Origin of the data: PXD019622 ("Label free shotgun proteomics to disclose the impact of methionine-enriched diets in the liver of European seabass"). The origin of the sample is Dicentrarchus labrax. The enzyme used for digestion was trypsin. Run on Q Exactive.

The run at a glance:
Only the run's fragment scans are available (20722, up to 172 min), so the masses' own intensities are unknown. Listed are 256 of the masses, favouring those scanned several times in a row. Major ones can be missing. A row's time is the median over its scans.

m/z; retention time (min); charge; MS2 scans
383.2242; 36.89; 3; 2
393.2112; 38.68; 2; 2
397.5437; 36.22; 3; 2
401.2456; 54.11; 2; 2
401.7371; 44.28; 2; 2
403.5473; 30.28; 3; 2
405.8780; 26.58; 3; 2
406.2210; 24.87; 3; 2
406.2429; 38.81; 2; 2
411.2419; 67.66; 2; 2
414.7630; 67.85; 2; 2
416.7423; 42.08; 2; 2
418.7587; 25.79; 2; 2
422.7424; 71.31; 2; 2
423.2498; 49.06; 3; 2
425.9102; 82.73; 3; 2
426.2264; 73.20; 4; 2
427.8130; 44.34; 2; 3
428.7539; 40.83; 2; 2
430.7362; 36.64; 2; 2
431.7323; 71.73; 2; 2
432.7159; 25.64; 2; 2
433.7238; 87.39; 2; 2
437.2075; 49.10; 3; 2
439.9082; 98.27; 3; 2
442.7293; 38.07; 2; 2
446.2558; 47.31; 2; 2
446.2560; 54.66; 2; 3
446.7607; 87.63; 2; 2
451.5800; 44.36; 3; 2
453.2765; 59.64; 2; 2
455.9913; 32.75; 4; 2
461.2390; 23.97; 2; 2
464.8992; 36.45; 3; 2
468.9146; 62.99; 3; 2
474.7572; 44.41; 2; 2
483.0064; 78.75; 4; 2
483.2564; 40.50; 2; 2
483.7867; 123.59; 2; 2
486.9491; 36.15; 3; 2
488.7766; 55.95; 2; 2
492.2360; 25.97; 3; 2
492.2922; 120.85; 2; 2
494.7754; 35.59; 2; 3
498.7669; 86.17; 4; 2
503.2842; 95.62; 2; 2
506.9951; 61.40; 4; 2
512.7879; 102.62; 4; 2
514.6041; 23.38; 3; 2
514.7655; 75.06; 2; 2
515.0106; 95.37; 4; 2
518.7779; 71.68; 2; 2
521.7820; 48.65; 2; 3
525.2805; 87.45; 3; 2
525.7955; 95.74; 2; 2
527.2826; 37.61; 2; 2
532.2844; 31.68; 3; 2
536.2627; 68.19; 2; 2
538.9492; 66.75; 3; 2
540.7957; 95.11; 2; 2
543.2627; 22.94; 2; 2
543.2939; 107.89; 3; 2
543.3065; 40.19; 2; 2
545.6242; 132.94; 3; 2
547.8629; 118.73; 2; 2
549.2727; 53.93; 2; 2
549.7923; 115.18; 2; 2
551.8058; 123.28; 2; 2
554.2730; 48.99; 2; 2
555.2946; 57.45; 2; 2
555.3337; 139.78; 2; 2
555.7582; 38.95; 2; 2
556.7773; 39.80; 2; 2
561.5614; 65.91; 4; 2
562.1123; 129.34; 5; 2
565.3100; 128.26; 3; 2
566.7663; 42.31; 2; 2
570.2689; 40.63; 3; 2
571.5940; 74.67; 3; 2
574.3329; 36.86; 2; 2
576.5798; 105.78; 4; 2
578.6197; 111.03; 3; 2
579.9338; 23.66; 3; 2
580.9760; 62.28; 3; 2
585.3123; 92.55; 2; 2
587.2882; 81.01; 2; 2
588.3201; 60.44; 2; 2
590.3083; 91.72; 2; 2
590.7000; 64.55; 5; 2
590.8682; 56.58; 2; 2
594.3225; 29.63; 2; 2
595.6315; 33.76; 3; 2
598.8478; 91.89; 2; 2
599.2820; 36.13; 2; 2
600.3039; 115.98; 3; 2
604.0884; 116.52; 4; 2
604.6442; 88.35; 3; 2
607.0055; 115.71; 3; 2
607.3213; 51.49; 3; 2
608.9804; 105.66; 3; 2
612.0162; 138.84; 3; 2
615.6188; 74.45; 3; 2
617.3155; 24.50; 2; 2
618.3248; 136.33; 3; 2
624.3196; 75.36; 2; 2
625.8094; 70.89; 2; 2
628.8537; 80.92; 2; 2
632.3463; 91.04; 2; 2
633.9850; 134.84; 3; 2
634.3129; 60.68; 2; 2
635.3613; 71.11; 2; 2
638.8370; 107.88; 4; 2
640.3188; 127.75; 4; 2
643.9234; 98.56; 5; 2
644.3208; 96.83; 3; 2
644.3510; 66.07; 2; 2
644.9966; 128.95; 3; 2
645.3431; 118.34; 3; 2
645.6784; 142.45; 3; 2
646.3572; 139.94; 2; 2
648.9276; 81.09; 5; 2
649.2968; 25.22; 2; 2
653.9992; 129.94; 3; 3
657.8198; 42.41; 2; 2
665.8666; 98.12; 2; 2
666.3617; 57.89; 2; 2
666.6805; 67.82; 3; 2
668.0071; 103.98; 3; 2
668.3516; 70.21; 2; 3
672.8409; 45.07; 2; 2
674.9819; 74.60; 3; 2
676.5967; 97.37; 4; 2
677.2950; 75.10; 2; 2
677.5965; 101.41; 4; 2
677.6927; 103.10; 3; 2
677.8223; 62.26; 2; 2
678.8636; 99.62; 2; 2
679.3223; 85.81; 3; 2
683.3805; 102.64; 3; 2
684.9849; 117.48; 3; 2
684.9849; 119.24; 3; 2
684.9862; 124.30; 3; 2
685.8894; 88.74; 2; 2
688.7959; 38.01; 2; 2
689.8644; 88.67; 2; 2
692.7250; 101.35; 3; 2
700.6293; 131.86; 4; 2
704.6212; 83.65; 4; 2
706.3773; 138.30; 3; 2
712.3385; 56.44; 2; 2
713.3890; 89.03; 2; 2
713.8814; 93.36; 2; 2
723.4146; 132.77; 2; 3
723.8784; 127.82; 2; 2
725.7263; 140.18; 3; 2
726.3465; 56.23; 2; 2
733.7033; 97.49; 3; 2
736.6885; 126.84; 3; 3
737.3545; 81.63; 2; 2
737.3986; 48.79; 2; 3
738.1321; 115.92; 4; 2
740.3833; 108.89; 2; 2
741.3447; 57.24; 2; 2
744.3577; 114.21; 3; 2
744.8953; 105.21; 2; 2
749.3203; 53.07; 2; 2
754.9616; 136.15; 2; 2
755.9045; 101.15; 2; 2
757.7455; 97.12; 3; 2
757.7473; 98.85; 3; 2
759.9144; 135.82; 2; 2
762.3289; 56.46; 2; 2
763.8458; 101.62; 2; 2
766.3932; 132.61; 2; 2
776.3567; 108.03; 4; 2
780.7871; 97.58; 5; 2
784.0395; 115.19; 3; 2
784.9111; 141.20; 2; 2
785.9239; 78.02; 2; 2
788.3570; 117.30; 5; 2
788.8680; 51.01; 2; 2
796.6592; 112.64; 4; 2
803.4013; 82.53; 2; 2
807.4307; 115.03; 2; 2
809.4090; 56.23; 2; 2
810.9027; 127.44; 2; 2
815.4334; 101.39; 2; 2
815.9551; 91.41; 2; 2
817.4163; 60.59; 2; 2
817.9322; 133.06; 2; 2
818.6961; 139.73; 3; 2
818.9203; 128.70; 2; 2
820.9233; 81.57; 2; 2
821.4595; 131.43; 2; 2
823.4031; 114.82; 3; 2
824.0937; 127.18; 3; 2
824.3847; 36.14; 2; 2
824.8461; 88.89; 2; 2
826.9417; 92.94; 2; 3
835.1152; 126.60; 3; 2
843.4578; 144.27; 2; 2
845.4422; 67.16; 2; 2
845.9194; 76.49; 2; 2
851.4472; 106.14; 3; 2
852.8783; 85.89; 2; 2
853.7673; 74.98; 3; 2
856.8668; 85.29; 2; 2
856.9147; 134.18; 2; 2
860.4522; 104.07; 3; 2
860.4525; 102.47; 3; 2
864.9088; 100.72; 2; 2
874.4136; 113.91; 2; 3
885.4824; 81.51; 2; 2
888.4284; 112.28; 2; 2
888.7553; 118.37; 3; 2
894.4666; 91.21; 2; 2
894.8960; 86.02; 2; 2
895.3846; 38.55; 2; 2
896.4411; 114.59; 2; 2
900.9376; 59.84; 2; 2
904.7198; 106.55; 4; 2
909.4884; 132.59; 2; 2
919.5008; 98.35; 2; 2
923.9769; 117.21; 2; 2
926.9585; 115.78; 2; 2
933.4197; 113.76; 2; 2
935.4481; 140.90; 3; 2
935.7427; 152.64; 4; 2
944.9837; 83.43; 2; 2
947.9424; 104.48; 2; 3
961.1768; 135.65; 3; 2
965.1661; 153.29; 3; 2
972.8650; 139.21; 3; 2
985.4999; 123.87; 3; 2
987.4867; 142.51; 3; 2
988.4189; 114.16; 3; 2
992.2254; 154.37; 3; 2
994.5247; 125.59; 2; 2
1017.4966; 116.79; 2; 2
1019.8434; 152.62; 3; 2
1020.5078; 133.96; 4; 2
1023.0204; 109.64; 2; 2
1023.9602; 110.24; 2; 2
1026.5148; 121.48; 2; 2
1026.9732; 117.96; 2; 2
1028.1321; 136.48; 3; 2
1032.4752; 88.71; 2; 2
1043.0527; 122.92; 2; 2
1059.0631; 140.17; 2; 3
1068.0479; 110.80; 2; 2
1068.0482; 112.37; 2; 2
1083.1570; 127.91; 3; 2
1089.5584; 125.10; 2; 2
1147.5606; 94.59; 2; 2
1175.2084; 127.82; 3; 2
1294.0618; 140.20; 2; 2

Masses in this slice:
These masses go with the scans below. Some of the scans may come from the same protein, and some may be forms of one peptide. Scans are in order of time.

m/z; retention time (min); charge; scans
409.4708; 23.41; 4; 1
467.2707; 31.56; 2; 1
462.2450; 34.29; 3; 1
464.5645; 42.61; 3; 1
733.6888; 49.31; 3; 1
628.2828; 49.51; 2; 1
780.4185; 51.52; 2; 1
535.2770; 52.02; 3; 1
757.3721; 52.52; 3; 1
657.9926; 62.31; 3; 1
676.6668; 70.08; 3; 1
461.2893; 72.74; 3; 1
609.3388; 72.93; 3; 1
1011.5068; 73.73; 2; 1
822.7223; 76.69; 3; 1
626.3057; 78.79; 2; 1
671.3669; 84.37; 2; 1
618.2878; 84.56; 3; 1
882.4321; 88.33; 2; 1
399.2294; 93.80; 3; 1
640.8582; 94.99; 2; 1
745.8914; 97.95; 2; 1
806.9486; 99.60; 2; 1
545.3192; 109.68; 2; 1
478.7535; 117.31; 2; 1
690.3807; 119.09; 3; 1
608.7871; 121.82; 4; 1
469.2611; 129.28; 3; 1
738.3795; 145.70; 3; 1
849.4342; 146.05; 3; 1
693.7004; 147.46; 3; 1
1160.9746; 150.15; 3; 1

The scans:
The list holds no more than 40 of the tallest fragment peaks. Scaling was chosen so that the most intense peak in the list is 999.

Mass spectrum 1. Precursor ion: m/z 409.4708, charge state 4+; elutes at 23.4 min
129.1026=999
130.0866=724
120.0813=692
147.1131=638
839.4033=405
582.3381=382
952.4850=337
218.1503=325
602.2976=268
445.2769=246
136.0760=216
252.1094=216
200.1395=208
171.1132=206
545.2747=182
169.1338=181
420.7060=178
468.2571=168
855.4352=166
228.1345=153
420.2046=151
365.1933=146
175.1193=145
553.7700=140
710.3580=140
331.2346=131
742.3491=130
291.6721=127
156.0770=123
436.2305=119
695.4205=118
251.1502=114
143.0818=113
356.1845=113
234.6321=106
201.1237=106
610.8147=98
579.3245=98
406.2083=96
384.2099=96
Call: TPVRDQNELHNLAK [0.99]
Annotation: 129.1026: y1-18, 130.0866: y1-17, 147.1131: y1, 171.1132: a2, 200.1395: y2-18, 201.1237: y2-17, 218.1503: y2, 291.6721: y5(2+), 331.2346: y3, 365.1933: internal LHN, 384.2099: y13(4+), 406.2083: b7(2+), 436.2305: internal HNLA, 445.2769: y4, 468.2571: internal PVRD, 582.3381: y5, 695.4205: y6, 710.3580: internal PVRDQN

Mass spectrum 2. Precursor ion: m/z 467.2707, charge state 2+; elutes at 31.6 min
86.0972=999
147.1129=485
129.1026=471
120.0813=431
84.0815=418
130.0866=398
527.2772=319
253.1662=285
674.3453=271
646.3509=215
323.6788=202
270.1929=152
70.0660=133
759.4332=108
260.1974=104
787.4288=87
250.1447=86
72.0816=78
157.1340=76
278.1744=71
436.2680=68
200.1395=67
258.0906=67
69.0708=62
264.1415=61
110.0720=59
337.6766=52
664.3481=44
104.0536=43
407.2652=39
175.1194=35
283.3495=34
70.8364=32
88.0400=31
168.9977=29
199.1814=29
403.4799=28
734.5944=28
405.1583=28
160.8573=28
Call: LRPC[+57.0215]FIK [0.90]
Annotation: 70.0660: imm. P, 84.0815: imm. K-17, 86.0972: imm. L/I, 120.0813: imm. F, 129.1026: y1-18, 130.0866: y1-17, 147.1129: y1, 253.1662: b2-17, 258.0906: internal PC[+57.0215], 260.1974: y2, 264.1415: b4(2+), 270.1929: b2, 337.6766: b5(2+), 405.1583: internal PC[+57.0215]F, 407.2652: y3, 527.2772: b4, 646.3509: a5, 664.3481: y5, 674.3453: b5, 759.4332: a6, 787.4288: b6

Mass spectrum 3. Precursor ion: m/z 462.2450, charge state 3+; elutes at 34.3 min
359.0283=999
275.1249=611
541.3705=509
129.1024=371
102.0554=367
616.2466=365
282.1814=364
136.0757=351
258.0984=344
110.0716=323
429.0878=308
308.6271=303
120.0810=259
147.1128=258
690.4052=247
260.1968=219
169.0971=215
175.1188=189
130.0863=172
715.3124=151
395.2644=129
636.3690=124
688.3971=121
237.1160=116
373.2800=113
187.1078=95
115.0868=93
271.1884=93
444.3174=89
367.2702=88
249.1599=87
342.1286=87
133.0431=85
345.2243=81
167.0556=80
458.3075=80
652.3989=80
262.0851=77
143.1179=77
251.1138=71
Call: HHPEDVEPALLK [0.99]
Annotation: 102.0554: imm. E, 110.0716: imm. H, 129.1024: y1-18, 130.0863: y1-17, 147.1128: y1, 251.1138: b4(2+), 260.1968: y2, 271.1884: y5(2+), 275.1249: b2, 282.1814: internal PAL, 308.6271: b5(2+), 342.1286: internal PED, 373.2800: y3, 395.2644: internal PALL, 444.3174: y4, 541.3705: y5, 616.2466: b5, 652.3989: y6-18, 715.3124: b6

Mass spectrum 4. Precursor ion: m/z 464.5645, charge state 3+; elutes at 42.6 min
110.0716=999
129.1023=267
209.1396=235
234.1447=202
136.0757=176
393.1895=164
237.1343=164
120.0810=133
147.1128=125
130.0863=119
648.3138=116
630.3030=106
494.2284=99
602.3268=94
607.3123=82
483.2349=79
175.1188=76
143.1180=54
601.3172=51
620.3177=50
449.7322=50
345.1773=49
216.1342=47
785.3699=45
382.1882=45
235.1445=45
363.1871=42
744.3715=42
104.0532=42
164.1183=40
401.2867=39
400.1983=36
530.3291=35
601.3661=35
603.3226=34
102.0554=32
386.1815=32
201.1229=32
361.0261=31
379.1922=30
Call: HVYTFHIMESK [0.99]
Annotation: 102.0554: imm. E, 104.0532: imm. M, 110.0716: imm. H, 120.0810: imm. F, 129.1023: y1-18, 130.0863: y1-17, 136.0757: imm. Y, 147.1128: y1, 209.1396: a2, 216.1342: y2-18, 234.1447: y2, 237.1343: b2, 345.1773: y3-18, 363.1871: y3, 382.1882: b3-18, 386.1815: internal TFH, 393.1895: b6(2+), 400.1983: b3, 449.7322: b7(2+), 483.2349: b4-18, 494.2284: y4, 607.3123: y5, 620.3177: a5, 630.3030: b5-18, 648.3138: b5, 744.3715: y6, 785.3699: b6

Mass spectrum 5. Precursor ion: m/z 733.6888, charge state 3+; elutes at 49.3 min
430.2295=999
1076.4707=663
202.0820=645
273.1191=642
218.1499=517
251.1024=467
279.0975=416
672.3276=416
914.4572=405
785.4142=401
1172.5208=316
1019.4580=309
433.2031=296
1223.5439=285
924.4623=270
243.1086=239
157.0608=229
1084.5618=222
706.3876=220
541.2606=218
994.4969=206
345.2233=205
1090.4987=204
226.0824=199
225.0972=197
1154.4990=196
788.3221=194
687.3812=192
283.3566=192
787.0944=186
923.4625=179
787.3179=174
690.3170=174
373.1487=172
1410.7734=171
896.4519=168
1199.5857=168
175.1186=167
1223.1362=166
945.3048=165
Call: NSALGNKDAEDGLELNQPDAK [0.99]
Annotation: 202.0820: b2, 218.1499: y2, 273.1191: b3, 430.2295: y4, 541.2606: y5-17, 672.3276: y6, 785.4142: y7, 896.4519: y8-18, 914.4572: y8, 1084.5618: y10, 1154.4990: b12-18, 1172.5208: b12, 1199.5857: y11
Likely also present: QNFGGGNTAWEER, charge 2, m/z 733.33; its peaks: 175.1186: y1, 243.1086: b2, 433.2031: y3, 690.3170: y5, 1019.4580: y9, 1076.4707: y10, 1223.5439: y11

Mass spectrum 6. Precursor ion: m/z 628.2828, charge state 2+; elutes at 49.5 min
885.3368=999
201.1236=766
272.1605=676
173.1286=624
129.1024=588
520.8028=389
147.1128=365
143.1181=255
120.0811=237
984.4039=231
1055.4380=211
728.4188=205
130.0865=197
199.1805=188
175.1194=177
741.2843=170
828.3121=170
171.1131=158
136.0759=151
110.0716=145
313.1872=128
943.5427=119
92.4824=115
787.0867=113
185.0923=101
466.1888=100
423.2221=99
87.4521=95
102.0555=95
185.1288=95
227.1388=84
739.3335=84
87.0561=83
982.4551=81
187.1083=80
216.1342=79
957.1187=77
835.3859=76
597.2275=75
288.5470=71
Call: SLAVGSGSMMC[+57.0215]R [0.99]
Annotation: 143.1181: internal AV-28, 171.1131: internal AV, 173.1286: a2, 175.1194: y1, 185.1288: internal LA, 201.1236: b2, 272.1605: b3, 466.1888: y3, 597.2275: y4, 741.2843: y6, 828.3121: y7, 885.3368: y8, 984.4039: y9, 1055.4380: y10

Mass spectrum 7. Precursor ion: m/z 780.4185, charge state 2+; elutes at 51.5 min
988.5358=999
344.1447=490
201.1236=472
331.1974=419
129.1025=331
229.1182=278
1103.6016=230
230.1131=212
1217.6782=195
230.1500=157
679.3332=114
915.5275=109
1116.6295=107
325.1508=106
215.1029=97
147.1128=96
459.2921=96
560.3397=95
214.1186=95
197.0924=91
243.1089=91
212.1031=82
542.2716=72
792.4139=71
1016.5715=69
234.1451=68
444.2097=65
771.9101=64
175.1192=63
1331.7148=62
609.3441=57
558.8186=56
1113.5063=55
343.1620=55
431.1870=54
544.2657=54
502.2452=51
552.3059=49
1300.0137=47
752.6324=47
Call: DLDISTNQITKPSK [0.99]
Annotation: 129.1025: y1-18, 147.1128: y1, 201.1236: a2, 229.1182: b2, 230.1500: internal TK, 234.1451: y2, 243.1089: internal NQ, 331.1974: y3, 344.1447: b3, 431.1870: internal STNQ, 459.2921: y4, 544.2657: b5, 552.3059: y10(2+), 560.3397: y5, 771.9101: precursor-17(2+), 915.5275: y8, 1016.5715: y9, 1103.6016: y10, 1331.7148: y12

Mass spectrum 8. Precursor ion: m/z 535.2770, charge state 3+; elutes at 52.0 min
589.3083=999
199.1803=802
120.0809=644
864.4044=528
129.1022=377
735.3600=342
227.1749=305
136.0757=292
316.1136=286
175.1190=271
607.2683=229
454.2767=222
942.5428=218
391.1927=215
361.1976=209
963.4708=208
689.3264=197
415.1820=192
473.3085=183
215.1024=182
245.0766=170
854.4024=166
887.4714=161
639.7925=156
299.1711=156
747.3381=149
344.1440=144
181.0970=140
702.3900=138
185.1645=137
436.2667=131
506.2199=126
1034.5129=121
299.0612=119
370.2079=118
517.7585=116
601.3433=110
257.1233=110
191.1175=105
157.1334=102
Call: LLVDEAVEKTDSER [0.99]
Annotation: 175.1190: y1, 199.1803: a2, 227.1749: b2, 316.1136: internal DEA, 344.1440: internal VDE, 391.1927: y3, 415.1820: internal VDEA, 506.2199: y4, 517.7585: y9(2+), 607.2683: y5, 639.7925: y11(2+), 689.3264: y12(2+), 735.3600: y6, 864.4044: y7, 963.4708: y8, 1034.5129: y9

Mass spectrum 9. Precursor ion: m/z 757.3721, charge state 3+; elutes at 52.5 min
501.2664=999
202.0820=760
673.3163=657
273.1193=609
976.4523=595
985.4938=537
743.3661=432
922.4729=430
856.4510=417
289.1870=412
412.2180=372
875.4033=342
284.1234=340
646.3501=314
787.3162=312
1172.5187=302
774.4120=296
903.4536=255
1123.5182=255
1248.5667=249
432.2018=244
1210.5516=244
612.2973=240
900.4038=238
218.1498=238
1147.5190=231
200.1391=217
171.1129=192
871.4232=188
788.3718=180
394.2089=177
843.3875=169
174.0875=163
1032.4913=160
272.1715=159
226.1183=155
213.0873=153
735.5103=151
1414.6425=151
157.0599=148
Relative to scan 5, this peptide measures about 71.05 Da heavier. Recurring here: that scan's b2, b3 and b12. Moved by the same mass: that scan's y6 to 743.3661 (y7 here), y7 to 856.4510 (y8 here), y8 to 985.4938 (y9 here).
Call: NSALGNKDAEDGLELNQPDAKA [0.90]
Annotation: 171.1129: internal LG, 174.0875: a2, 200.1391: y2-18, 202.0820: b2, 213.0873: internal PD, 218.1498: y2, 226.1183: internal QP, 273.1193: b3, 284.1234: internal PDA, 289.1870: y3, 412.2180: internal PDAK, 501.2664: y5, 612.2973: y6-17, 743.3661: y7, 856.4510: y8, 871.4232: b9, 985.4938: y9, 1172.5187: b12, 1414.6425: b14

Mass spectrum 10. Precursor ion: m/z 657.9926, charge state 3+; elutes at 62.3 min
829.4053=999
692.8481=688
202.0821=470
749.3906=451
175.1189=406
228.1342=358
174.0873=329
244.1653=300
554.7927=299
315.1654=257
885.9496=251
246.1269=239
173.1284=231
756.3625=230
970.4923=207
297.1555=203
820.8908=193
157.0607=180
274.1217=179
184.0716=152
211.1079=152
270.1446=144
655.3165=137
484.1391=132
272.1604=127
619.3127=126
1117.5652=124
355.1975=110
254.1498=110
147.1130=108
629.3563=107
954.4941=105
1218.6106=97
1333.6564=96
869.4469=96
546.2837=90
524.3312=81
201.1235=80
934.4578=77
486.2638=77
Call: NSIC[+57.0215]IFEHNMGQPLRR [0.99]
Annotation: 173.1284: internal SI-28, 174.0873: a2, 175.1189: y1, 184.0716: b2-18, 201.1235: internal SI, 202.0821: b2, 246.1269: internal IC[+57.0215]-28, 274.1217: internal IC[+57.0215], 297.1555: b3-18, 315.1654: b3, 486.2638: y8(2+), 524.3312: y4-17, 546.2837: y9-17(2+), 554.7927: y9(2+), 619.3127: y10(2+), 692.8481: y11(2+), 749.3906: y12(2+), 820.8908: y13-17(2+), 829.4053: y13(2+), 885.9496: y14(2+), 954.4941: y8-17
Likely also present: VQASLAANTFTITGHAENK, charge 3, m/z 658.34; its peaks: 147.1130: y1, 228.1342: b2, 655.3165: y6, 756.3625: y7, 869.4469: y8, 970.4923: y9, 1117.5652: y10, 1218.6106: y11

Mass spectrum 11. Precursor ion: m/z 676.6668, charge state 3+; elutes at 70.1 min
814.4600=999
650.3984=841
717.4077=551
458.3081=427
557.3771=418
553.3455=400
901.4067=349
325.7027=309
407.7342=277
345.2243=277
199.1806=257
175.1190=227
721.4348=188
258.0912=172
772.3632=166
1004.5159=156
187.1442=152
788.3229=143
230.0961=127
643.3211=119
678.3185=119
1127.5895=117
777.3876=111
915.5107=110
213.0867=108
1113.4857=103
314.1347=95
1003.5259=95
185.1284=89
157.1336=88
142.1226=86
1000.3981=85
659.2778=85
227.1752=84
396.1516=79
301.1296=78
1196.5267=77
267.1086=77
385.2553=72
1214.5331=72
Call: ITQYHEEPDTPC[+57.0215]VLGLR [0.99]
Annotation: 175.1190: y1, 187.1442: a2, 213.0867: internal PD, 230.0961: internal PC[+57.0215]-28, 258.0912: internal PC[+57.0215], 267.1086: internal HE, 301.1296: internal YH, 314.1347: internal PDT, 345.2243: y3, 396.1516: internal HEE, 407.7342: y7(2+), 458.3081: y4, 557.3771: y5, 643.3211: b5, 717.4077: y6, 772.3632: b6, 814.4600: y7, 901.4067: b7, 915.5107: y8, 1113.4857: b9, 1127.5895: y10, 1196.5267: b10-18, 1214.5331: b10

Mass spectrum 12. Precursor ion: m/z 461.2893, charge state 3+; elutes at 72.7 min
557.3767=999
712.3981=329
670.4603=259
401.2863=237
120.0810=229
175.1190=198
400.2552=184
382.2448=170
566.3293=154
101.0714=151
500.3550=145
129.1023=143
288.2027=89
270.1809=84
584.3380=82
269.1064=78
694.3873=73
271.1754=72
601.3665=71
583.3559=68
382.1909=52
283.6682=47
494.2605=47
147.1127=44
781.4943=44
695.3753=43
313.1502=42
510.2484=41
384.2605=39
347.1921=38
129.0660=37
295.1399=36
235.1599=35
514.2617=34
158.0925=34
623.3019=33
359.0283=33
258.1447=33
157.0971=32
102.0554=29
Call: none found

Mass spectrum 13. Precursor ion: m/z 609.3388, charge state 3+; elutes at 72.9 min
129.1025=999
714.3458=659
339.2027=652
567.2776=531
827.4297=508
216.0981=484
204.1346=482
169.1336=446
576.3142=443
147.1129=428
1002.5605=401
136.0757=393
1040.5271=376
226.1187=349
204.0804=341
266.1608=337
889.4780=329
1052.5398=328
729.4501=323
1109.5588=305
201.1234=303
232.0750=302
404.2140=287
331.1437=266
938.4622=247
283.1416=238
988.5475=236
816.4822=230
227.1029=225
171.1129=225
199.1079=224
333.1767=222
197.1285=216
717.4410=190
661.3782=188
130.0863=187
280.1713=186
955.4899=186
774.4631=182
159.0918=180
Call: HKPLQIGPQLFYAEGK [0.99]
Annotation: 129.1025: y1-18, 130.0863: y1-17, 136.0757: imm. Y, 147.1129: y1, 171.1129: internal IG, 204.1346: y2, 226.1187: internal PQ, 266.1608: b2, 283.1416: internal GPQ, 333.1767: y3, 339.2027: internal PLQ, 404.2140: y4, 567.2776: y5, 714.3458: y6, 717.4410: b6, 774.4631: b7, 827.4297: y7, 938.4622: y8-17, 955.4899: y8, 1052.5398: y9, 1109.5588: y10
Likely also present: C[+57.0215]AVVDVPFGGAK, charge 2, m/z 610.31; its peaks: 232.0750: b2, 331.1437: b3, 576.3142: y6, 889.4780: y9, 988.5475: y10

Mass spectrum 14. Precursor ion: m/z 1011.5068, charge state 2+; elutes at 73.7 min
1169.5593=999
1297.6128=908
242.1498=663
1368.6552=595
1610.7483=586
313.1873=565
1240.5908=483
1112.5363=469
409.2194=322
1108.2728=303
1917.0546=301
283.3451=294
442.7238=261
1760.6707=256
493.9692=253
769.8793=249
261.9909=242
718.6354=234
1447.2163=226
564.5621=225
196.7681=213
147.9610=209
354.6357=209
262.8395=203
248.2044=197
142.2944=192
Call: LQAVNQAGAGPYSEQVSFR [0.99]
Annotation: 242.1498: b2, 313.1873: b3, 409.2194: y3, 1112.5363: y9, 1169.5593: y10, 1240.5908: y11, 1297.6128: y12, 1368.6552: y13, 1610.7483: y15

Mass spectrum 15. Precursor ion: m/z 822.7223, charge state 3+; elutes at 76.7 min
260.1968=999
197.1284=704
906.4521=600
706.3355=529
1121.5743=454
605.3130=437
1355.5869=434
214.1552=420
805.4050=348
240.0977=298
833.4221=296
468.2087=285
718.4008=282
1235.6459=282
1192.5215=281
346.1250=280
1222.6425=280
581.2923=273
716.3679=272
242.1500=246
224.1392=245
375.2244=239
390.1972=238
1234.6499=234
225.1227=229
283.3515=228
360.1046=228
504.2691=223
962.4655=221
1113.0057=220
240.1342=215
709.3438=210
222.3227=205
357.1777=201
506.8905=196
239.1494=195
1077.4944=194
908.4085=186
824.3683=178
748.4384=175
Call: QLENLEQQKYDDEDITEDIK [0.99]
Annotation: 214.1552: a2, 224.1392: b2-18, 225.1227: b2-17, 242.1500: b2, 260.1968: y2, 346.1250: internal TED, 357.1777: internal LEN, 360.1046: internal DDE, 375.2244: y3, 468.2087: b4-17, 504.2691: y4, 581.2923: b5-17, 605.3130: y5, 709.3438: b6-18, 718.4008: y6, 833.4221: y7, 962.4655: y8, 1077.4944: y9, 1113.0057: y18(2+), 1192.5215: y10, 1355.5869: y11

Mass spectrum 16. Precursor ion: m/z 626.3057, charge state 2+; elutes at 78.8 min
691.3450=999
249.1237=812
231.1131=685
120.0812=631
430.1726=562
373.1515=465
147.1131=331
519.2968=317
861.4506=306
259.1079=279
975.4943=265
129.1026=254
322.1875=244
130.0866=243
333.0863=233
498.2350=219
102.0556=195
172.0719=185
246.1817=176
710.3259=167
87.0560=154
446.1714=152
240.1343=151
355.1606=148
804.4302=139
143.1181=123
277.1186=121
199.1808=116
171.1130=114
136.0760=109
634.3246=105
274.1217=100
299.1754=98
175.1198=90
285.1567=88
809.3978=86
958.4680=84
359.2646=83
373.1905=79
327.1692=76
Call: EFNGLGDC[+57.0215]LVK [0.99]
Annotation: 87.0560: imm. N, 102.0556: a1, 120.0812: imm. F, 129.1026: y1-18, 130.0866: y1-17, 143.1181: internal GL-28, 147.1131: y1, 171.1130: internal GL, 172.0719: internal NG, 246.1817: y2, 249.1237: a2, 259.1079: b2-18, 274.1217: internal C[+57.0215]L, 277.1186: b2, 285.1567: internal NGL, 333.0863: internal GDC[+57.0215], 359.2646: y3, 373.1515: b3-18, 373.1905: internal C[+57.0215]LV, 430.1726: b4-18, 446.1714: internal LGDC[+57.0215], 519.2968: y4, 634.3246: y5, 691.3450: y6, 804.4302: y7, 861.4506: y8, 958.4680: y9-17, 975.4943: y9

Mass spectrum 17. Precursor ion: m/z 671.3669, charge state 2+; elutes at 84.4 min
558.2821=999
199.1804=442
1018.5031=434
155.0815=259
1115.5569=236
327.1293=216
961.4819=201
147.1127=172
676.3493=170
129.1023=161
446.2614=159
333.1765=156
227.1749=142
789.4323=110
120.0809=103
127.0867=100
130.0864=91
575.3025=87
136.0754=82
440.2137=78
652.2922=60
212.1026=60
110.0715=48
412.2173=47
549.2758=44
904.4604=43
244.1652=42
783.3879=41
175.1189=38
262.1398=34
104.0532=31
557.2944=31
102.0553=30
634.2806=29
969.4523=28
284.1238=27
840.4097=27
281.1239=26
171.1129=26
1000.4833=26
Call: LLPGGDLTEIGEK [0.99]
Annotation: 102.0553: imm. E, 127.0867: internal PG-28, 129.1023: y1-18, 130.0864: y1-17, 147.1127: y1, 155.0815: internal PG, 171.1129: internal IG, 199.1804: a2, 212.1026: internal PGG, 227.1749: b2, 327.1293: internal PGGD, 333.1765: y3, 440.2137: internal PGGDL, 446.2614: y4, 549.2758: y11-18(2+), 557.2944: y5-18, 558.2821: y11(2+), 575.3025: y5, 676.3493: y6, 789.4323: y7, 904.4604: y8, 961.4819: y9, 1000.4833: y10-18, 1018.5031: y10, 1115.5569: y11

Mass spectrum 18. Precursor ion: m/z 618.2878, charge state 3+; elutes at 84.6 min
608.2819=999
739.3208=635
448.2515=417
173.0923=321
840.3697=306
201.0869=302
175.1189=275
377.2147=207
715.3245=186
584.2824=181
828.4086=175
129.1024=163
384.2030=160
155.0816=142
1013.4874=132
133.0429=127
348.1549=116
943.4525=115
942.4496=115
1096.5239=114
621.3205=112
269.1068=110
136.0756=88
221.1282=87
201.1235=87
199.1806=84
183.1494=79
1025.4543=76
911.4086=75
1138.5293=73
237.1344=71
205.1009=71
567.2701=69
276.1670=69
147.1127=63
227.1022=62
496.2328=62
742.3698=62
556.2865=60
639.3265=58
Call: AEFVHMLNATMC[+57.0215]ATTR [0.99]
Annotation: 133.0429: imm. C(cam), 173.0923: a2, 175.1189: y1, 201.0869: b2, 237.1344: internal VH, 269.1068: internal HM, 276.1670: y2, 348.1549: b3, 377.2147: y3, 384.2030: internal FVH, 448.2515: y4, 496.2328: internal HMLN, 556.2865: a5, 584.2824: b5, 608.2819: y5, 715.3245: b6, 739.3208: y6, 828.4086: b7, 840.3697: y7, 911.4086: y8, 942.4496: b8, 943.4525: b8 M+1, 1013.4874: b9, 1025.4543: y9, 1096.5239: b10-18, 1138.5293: y10

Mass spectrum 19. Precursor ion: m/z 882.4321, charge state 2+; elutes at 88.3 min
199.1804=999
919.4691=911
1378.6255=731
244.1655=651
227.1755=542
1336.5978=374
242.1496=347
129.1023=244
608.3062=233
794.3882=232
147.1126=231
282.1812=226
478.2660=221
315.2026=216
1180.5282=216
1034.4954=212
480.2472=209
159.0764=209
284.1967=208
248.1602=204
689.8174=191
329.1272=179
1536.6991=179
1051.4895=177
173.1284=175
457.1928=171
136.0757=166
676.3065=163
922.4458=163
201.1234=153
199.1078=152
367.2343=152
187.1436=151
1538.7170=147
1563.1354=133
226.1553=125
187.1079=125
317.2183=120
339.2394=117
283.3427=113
Call: VSLQGNMDPC[+57.0215]ALYAPK [0.90]
Annotation: 129.1023: y1-18, 136.0757: imm. Y, 147.1126: y1, 187.1079: b2, 226.1553: y2-18, 244.1655: y2, 282.1812: b3-18, 315.2026: y3, 329.1272: internal PC[+57.0215]A, 478.2660: y4, 919.4691: y8, 1034.4954: y9, 1336.5978: y12
Likely also present: LLGTPTEEQWQTMTK, charge 2, m/z 881.94; its peaks: 227.1755: b2, 248.1602: y2, 284.1967: b3, 480.2472: y4, 608.3062: y5, 794.3882: y6, 922.4458: y7, 1051.4895: y8, 1180.5282: y9, 1378.6255: y11, 1536.6991: y13

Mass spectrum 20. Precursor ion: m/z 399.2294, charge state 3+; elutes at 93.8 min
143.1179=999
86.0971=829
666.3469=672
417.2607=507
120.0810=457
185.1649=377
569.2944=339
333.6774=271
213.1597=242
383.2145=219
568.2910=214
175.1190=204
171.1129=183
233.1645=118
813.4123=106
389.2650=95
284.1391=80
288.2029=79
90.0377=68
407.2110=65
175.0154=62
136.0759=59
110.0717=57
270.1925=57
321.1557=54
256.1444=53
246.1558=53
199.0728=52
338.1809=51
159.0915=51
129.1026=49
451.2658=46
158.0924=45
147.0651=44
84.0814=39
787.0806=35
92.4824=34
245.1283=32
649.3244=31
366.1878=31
Call: GIVLFPWHAR [0.99]
Annotation: 86.0971: imm. L/I, 110.0717: imm. H, 120.0810: imm. F, 143.1179: a2, 158.0924: y1-17, 159.0915: imm. W, 171.1129: b2, 175.1190: y1, 185.1649: internal IV-28, 213.1597: internal IV, 245.1283: internal FP, 246.1558: y2, 256.1444: internal PW-28, 284.1391: internal PW, 333.6774: y5(2+), 366.1878: y3-17, 383.2145: y3, 407.2110: y6(2+), 569.2944: y4, 649.3244: y5-17, 666.3469: y5, 813.4123: y6

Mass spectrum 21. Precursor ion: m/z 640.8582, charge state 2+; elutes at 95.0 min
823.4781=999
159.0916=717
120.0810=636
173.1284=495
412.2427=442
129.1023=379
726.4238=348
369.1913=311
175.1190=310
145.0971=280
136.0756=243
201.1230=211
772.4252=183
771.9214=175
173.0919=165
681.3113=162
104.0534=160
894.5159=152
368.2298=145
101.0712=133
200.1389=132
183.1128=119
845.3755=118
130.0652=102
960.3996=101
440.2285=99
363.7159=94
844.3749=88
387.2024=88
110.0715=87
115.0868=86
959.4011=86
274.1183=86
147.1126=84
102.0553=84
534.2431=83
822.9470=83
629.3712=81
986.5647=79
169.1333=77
Call: LSWAPPAGLVNR [0.99]
Annotation: 159.0916: imm. W, 173.1284: a2, 175.1190: y1, 183.1128: b2-18, 201.1230: b2, 274.1183: internal SW, 363.7159: y7(2+), 369.1913: b3-18, 387.2024: b3, 412.2427: y8(2+), 440.2285: b4-18, 629.3712: y6, 726.4238: y7, 823.4781: y8, 894.5159: y9

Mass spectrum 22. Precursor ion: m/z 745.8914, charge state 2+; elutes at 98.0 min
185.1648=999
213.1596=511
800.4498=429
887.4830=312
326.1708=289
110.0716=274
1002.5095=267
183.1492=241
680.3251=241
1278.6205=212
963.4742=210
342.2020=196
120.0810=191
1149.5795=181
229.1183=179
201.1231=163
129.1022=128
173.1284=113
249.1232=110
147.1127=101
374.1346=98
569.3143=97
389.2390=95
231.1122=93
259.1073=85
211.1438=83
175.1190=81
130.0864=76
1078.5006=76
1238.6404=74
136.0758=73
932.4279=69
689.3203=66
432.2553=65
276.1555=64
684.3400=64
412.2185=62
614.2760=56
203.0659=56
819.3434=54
Call: IVEFDSPSNLLEK [0.99]
Annotation: 120.0810: imm. F, 129.1022: y1-18, 130.0864: y1-17, 147.1127: y1, 185.1648: a2, 201.1231: internal VE-28, 203.0659: internal DS, 213.1596: b2, 229.1183: internal VE, 276.1555: y2, 342.2020: b3, 389.2390: y3, 412.2185: internal PSNL, 800.4498: y7, 887.4830: y8, 1002.5095: y9, 1149.5795: y10, 1278.6205: y11

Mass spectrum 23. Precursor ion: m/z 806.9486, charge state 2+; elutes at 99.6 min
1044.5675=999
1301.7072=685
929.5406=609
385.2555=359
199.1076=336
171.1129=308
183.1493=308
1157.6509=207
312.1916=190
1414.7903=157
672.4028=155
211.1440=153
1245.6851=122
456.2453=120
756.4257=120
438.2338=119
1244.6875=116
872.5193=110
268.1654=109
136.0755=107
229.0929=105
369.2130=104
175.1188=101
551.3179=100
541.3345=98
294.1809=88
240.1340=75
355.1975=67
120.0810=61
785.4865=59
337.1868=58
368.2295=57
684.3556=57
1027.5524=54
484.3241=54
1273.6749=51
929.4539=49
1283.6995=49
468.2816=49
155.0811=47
Call: TPIGSLN[+0.9840]GSLSTVPLR [0.99]
Annotation: 171.1129: a2, 175.1188: y1, 183.1493: internal PI-28, 199.1076: b2, 211.1440: internal PI, 268.1654: internal PIG, 294.1809: b3-18, 312.1916: b3, 355.1975: internal PIGS, 368.2295: y3-17, 369.2130: b4, 385.2555: y3, 438.2338: b5-18, 456.2453: b5, 468.2816: internal PIGSL, 484.3241: y4, 551.3179: b6-18, 672.4028: y6, 684.3556: b7, 756.4257: y15(2+), 785.4865: y7, 872.5193: y8, 929.5406: y9, 1044.5675: y10, 1157.6509: y11, 1244.6875: y12, 1245.6851: y12 M+1, 1283.6995: y13-18, 1301.7072: y13, 1414.7903: y14

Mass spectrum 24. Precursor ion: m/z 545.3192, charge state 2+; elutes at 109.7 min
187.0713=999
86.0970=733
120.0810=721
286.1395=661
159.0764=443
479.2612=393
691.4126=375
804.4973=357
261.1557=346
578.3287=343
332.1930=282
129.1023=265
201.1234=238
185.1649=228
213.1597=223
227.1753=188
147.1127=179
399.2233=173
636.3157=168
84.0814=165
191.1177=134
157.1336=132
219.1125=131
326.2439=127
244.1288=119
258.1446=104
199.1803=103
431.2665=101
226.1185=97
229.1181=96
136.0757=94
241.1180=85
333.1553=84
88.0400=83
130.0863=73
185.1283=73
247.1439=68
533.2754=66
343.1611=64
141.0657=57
Call: DAVLLVFANK [0.99]
Annotation: 84.0814: imm. K-17, 86.0970: imm. L/I, 88.0400: a1, 120.0810: imm. F, 129.1023: y1-18, 130.0863: y1-17, 147.1127: y1, 159.0764: a2, 185.1649: internal VL-28, 187.0713: b2, 191.1177: internal FA-28, 199.1803: internal LL-28, 213.1597: internal VL, 219.1125: internal FA, 227.1753: internal LL, 244.1288: y2-17, 247.1439: internal VF, 258.1446: a3, 261.1557: y2, 286.1395: b3, 326.2439: internal VLL, 332.1930: y3, 333.1553: internal FAN, 399.2233: b4, 431.2665: internal LVFA, 479.2612: y4, 578.3287: y5, 691.4126: y6, 804.4973: y7

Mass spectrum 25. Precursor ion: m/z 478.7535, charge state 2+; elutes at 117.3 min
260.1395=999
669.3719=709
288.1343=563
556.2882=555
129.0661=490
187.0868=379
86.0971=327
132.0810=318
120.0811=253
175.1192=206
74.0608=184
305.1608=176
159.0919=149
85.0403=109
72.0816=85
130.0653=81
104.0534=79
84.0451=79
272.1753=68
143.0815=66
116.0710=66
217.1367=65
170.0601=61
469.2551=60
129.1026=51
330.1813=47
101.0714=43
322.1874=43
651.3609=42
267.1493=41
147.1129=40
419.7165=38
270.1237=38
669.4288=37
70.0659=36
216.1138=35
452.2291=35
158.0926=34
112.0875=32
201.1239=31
Call: TWISFFR [0.99]
Annotation: 74.0608: a1, 86.0971: imm. L/I, 112.0875: imm. R-17, 120.0811: imm. F, 158.0926: y1-17, 159.0919: imm. W, 175.1192: y1, 201.1239: internal IS, 260.1395: a2, 270.1237: b2-18, 288.1343: b2, 305.1608: y2-17, 322.1874: y2, 419.7165: y6-17(2+), 452.2291: y3-17, 469.2551: y3, 556.2882: y4, 651.3609: y5-18, 669.3719: y5

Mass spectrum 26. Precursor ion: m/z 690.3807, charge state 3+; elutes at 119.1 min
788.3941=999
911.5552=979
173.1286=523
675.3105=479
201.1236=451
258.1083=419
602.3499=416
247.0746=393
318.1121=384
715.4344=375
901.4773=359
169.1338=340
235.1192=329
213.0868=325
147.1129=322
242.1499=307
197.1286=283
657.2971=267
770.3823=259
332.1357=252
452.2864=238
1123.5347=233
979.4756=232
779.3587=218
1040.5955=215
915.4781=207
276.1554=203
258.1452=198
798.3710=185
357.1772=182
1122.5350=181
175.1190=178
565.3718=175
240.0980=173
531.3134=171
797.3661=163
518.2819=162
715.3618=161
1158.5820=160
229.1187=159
Call: HPDEPVLLQEPVIAALAEK [0.99]
Annotation: 147.1129: y1, 169.1338: internal PV-28, 197.1286: internal PV, 213.0868: internal PD, 235.1192: b2, 240.0980: b4(2+), 242.1499: internal LQ, 258.1083: internal QE, 258.1452: y2-18, 276.1554: y2, 332.1357: b3-18, 452.2864: internal PVIAA, 531.3134: y5, 565.3718: internal PVIAAL, 602.3499: y6, 657.2971: b6-18, 675.3105: b6, 715.4344: y7, 770.3823: b7-18, 788.3941: b7, 901.4773: b8, 911.5552: y9, 1040.5955: y10, 1158.5820: b10

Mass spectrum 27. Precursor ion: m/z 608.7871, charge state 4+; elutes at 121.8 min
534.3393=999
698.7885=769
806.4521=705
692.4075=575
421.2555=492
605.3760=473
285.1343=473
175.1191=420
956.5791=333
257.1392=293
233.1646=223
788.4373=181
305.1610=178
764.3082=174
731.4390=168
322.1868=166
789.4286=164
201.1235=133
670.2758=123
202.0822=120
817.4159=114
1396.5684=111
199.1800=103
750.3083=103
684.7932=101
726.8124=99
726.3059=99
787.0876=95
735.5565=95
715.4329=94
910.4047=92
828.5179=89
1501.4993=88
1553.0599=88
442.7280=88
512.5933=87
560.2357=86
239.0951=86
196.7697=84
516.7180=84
Call: HFSDFFHNSYGGMVNSALVFR [0.99]
Annotation: 175.1191: y1, 202.0822: internal NS, 257.1392: a2, 285.1343: b2, 305.1610: y2-17, 322.1868: y2, 421.2555: y3, 516.7180: b8(2+), 534.3393: y4, 560.2357: b9(2+), 605.3760: y5, 670.2758: b11(2+), 692.4075: y6, 698.7885: b12(2+), 764.3082: b13(2+), 788.4373: y7-18, 789.4286: y7-17, 806.4521: y7, 1396.5684: b12

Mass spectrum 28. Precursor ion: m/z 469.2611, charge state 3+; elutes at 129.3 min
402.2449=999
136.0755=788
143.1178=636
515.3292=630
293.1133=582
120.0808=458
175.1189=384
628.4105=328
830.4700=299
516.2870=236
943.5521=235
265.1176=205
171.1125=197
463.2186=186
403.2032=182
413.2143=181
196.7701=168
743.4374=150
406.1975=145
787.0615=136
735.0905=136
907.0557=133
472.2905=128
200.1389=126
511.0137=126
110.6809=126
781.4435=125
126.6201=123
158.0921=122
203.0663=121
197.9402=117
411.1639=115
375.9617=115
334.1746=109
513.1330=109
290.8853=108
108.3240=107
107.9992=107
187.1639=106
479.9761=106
Call: AVYELSDLINLR [0.99]
Annotation: 136.0755: imm. Y, 143.1178: a2, 158.0921: y1-17, 171.1125: b2, 175.1189: y1, 203.0663: internal SD, 265.1176: internal YE-28, 293.1133: internal YE, 334.1746: b3, 402.2449: y3, 406.1975: internal YEL, 463.2186: b4, 515.3292: y4, 628.4105: y5, 743.4374: y6, 830.4700: y7, 943.5521: y8

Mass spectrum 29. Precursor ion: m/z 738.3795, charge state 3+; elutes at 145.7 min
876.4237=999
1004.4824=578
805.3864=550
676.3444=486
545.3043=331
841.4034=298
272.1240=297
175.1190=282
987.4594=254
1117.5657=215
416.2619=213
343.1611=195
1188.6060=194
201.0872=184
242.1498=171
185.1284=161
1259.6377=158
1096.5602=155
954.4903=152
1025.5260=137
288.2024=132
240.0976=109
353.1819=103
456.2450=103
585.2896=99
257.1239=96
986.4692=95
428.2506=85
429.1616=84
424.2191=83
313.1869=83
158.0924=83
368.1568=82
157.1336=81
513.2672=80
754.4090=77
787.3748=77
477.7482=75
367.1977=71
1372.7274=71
Call: AAEALEQQLAALQAEMEQLR [0.99]
Annotation: 157.1336: internal AL-28, 158.0924: y1-17, 175.1190: y1, 185.1284: internal AL, 201.0872: internal AE, 242.1498: internal QL, 257.1239: internal QQ, 272.1240: b3, 288.2024: y2, 313.1869: internal QLA, 343.1611: b4, 416.2619: y3, 428.2506: a5, 456.2450: b5, 545.3043: y4, 585.2896: b6, 676.3444: y5, 787.3748: y6-18, 805.3864: y6, 841.4034: b8, 876.4237: y7, 954.4903: b9, 986.4692: y8-18, 987.4594: y8-17, 1004.4824: y8, 1025.5260: b10, 1096.5602: b11, 1117.5657: y9, 1188.6060: y10, 1259.6377: y11, 1372.7274: y12

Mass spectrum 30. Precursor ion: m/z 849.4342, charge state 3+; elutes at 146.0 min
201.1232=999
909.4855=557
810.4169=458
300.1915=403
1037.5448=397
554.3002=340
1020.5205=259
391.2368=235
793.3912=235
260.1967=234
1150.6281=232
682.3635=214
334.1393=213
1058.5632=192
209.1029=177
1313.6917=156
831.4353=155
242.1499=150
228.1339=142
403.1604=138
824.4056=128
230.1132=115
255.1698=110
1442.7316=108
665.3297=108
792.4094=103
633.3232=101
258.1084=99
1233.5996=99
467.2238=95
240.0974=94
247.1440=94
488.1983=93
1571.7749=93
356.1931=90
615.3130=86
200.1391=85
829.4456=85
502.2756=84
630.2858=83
Call: SLVFADLTQEEYLQVQQYMLK [0.99]
Annotation: 200.1391: internal QV-28, 201.1232: b2, 228.1339: internal QV, 230.1132: internal TQ, 240.0974: internal QE-18, 242.1499: internal LQ, 247.1440: internal VF, 258.1084: internal QE, 260.1967: y2, 300.1915: b3, 334.1393: internal FAD, 356.1931: internal QVQ, 391.2368: y3, 488.1983: internal TQEE, 554.3002: y4, 615.3130: b6-18, 633.3232: b6, 665.3297: y5-17, 682.3635: y5, 793.3912: y6-17, 810.4169: y6, 829.4456: b8-18, 909.4855: y7, 1020.5205: y8-17, 1037.5448: y8, 1150.6281: y9, 1233.5996: b11, 1313.6917: y10, 1442.7316: y11, 1571.7749: y12
Likely also present: AHGATIMAAVGDAVGKMDDLAGGLINLSELHAFK, charge 4, m/z 849.19; its peaks: 209.1029: b2, 502.2756: y4, 824.4056: b9, 831.4353: y7, 1058.5632: y9

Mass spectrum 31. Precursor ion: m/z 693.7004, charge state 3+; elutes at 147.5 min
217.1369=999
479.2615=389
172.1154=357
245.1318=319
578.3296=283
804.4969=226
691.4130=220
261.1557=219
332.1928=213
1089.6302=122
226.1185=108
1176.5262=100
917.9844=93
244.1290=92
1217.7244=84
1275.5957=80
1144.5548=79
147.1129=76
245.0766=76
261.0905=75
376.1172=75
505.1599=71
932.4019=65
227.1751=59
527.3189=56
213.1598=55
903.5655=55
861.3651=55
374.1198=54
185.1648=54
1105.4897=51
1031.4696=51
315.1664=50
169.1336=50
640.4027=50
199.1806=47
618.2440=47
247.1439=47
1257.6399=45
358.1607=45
Compared with scan 24, this peptide measures about 989.46 Da heavier. The peaks in common include scan 24's y1, y2, y3, y4, y5, y6 and y7. Moved by the same mass: that scan's b2 to 1176.5262 (b10 here), b3 to 1275.5957 (b11 here).
Call: MLMEDELKDAVLLVFANK [0.99]
Annotation: 147.1129: y1, 185.1648: internal VL-28, 199.1806: internal LL-28, 213.1598: internal VL, 217.1369: a2, 227.1751: internal LL, 244.1290: y2-17, 245.0766: internal ED, 245.1318: b2, 247.1439: internal VF, 261.0905: internal ME, 261.1557: y2, 315.1664: y3-17, 332.1928: y3, 358.1607: b3-18, 374.1198: internal EDE, 376.1172: internal MED, 479.2615: y4, 505.1599: internal MEDE, 578.3296: y5, 691.4130: y6, 804.4969: y7, 903.5655: y8, 917.9844: y16(2+), 1089.6302: y10, 1105.4897: b9, 1176.5262: b10, 1217.7244: y11, 1275.5957: b11

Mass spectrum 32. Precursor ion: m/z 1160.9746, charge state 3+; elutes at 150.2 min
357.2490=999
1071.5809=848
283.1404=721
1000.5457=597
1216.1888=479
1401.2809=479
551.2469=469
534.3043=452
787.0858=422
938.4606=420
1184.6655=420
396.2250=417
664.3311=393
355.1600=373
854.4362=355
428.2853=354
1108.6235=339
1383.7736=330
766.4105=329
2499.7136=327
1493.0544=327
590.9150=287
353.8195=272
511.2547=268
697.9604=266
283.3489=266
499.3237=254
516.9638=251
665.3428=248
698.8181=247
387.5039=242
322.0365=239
Call: GLDPANLEQLITPLTTLGHLAQLAPEQFAAPLK [0.90]
Annotation: 283.1404: internal PAN, 355.1600: internal PEQ, 357.2490: y3, 396.2250: internal PANL, 428.2853: y4, 499.3237: y5, 551.2469: b6-17, 664.3311: b7-17, 938.4606: b9, 1000.5457: y9, 1071.5809: y10, 1108.6235: y21(2+), 1184.6655: y11

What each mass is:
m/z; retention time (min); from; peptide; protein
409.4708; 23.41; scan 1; TPVRDQNELHNLAK; cpa5
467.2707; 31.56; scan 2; LRPC[+57.0215]FIK; Acetyl-CoA acetyltransferase 2 (A0A8C4HHW6)
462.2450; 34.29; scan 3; HHPEDVEPALLK; akr1a1b
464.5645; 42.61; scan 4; HVYTFHIMESK; Phytanoyl-CoA dioxygenase domain-containing protein 1 (A0A8C4IE18)
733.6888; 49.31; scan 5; NSALGNKDAEDGLELNQPDAK; slc22a16
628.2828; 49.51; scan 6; SLAVGSGSMMC[+57.0215]R; slc22a16
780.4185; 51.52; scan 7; DLDISTNQITKPSK; aoc2
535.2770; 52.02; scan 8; LLVDEAVEKTDSER; sars1
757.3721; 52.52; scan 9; NSALGNKDAEDGLELNQPDAKA; slc22a16
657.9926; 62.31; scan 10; NSIC[+57.0215]IFEHNMGQPLRR; aoc2
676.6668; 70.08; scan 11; ITQYHEEPDTPC[+57.0215]VLGLR; si:dkey-69o16.5
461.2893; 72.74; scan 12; unknown; -
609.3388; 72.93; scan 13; HKPLQIGPQLFYAEGK; aoc2
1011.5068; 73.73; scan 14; LQAVNQAGAGPYSEQVSFR; fndc3ba
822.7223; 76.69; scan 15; QLENLEQQKYDDEDITEDIK; atp6v1h
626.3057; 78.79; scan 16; EFNGLGDC[+57.0215]LVK; si:dkey-251i10.1
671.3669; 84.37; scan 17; LLPGGDLTEIGEK; abcc2
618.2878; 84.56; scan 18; AEFVHMLNATMC[+57.0215]ATTR; sars1
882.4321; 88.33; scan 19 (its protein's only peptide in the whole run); VSLQGNMDPC[+57.0215]ALYAPK; urod (rests on one peptide)
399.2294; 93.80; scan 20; GIVLFPWHAR; poldip2
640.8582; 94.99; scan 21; LSWAPPAGLVNR; fndc3ba
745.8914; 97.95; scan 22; IVEFDSPSNLLEK; abcc2
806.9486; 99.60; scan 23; TPIGSLN[+0.9840]GSLSTVPLR; Acetyl-CoA acetyltransferase 2 (A0A8C4HHW6)
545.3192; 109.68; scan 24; DAVLLVFANK; arf2b
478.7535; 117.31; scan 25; TWISFFR; aoc2
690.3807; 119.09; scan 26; HPDEPVLLQEPVIAALAEK; akr1a1b
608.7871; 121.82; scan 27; HFSDFFHNSYGGMVNSALVFR; aoc2
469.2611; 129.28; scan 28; AVYELSDLINLR; aromatase (A0A8C4FB56)
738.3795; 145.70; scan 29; AAEALEQQLAALQAEMEQLR; ktn1
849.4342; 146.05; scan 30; SLVFADLTQEEYLQVQQYMLK; aoc2
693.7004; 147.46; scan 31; MLMEDELKDAVLLVFANK; a variant or close relative of arf2b
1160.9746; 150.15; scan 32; GLDPANLEQLITPLTTLGHLAQLAPEQFAAPLK; pds5b

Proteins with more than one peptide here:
- Scans 2 and 23: 2 peptides of Acetyl-CoA acetyltransferase 2 (A0A8C4HHW6). These scans cover residues 16-31 and 234-240 of its 397 residues.
- Scans 3 and 26: 2 peptides of alcohol dehydrogenase (NADP(+)) (akr1a1b, A0A8P4GBU0). These scans cover residues 85-96 and 221-239 of its 324 residues.
- Scans 5, 6 and 9: 3 peptides of Solute carrier family 22 member 16 (slc22a16, A0A8C4EX04). These scans cover residues 480-491 and 555-576 of its 576 residues.
- Scans 7, 10, 13, 25, 27 and 30: 6 peptides of Amine oxidase (aoc2, A0A8C4DNA7). These scans cover residues 50-70, 73-86, 216-222, 293-308 and 414-450 of its 754 residues.
- Scans 8 and 18: 2 peptides of Serine--tRNA ligase, cytoplasmic (sars1, A0A8P4GMJ5). These scans cover residues 108-121 and 425-440 of its 521 residues.
- Scans 14 and 21: 2 peptides of Fibronectin type III domain containing 3Ba (fndc3ba, A0A8C4HPU7). These scans cover residues 298-309 and 840-858 of its 1211 residues.
- Scans 17 and 22: 2 peptides of Canalicular multispecific organic anion transporter 1 (abcc2, A0A8P4K7F6). These scans cover residues 793-805 and 1548-1560 of its 1581 residues.
- Scans 24 and 31: 2 peptides of ADP-ribosylation factor (arf2b, A0A8P4G0C7) or of its close relatives.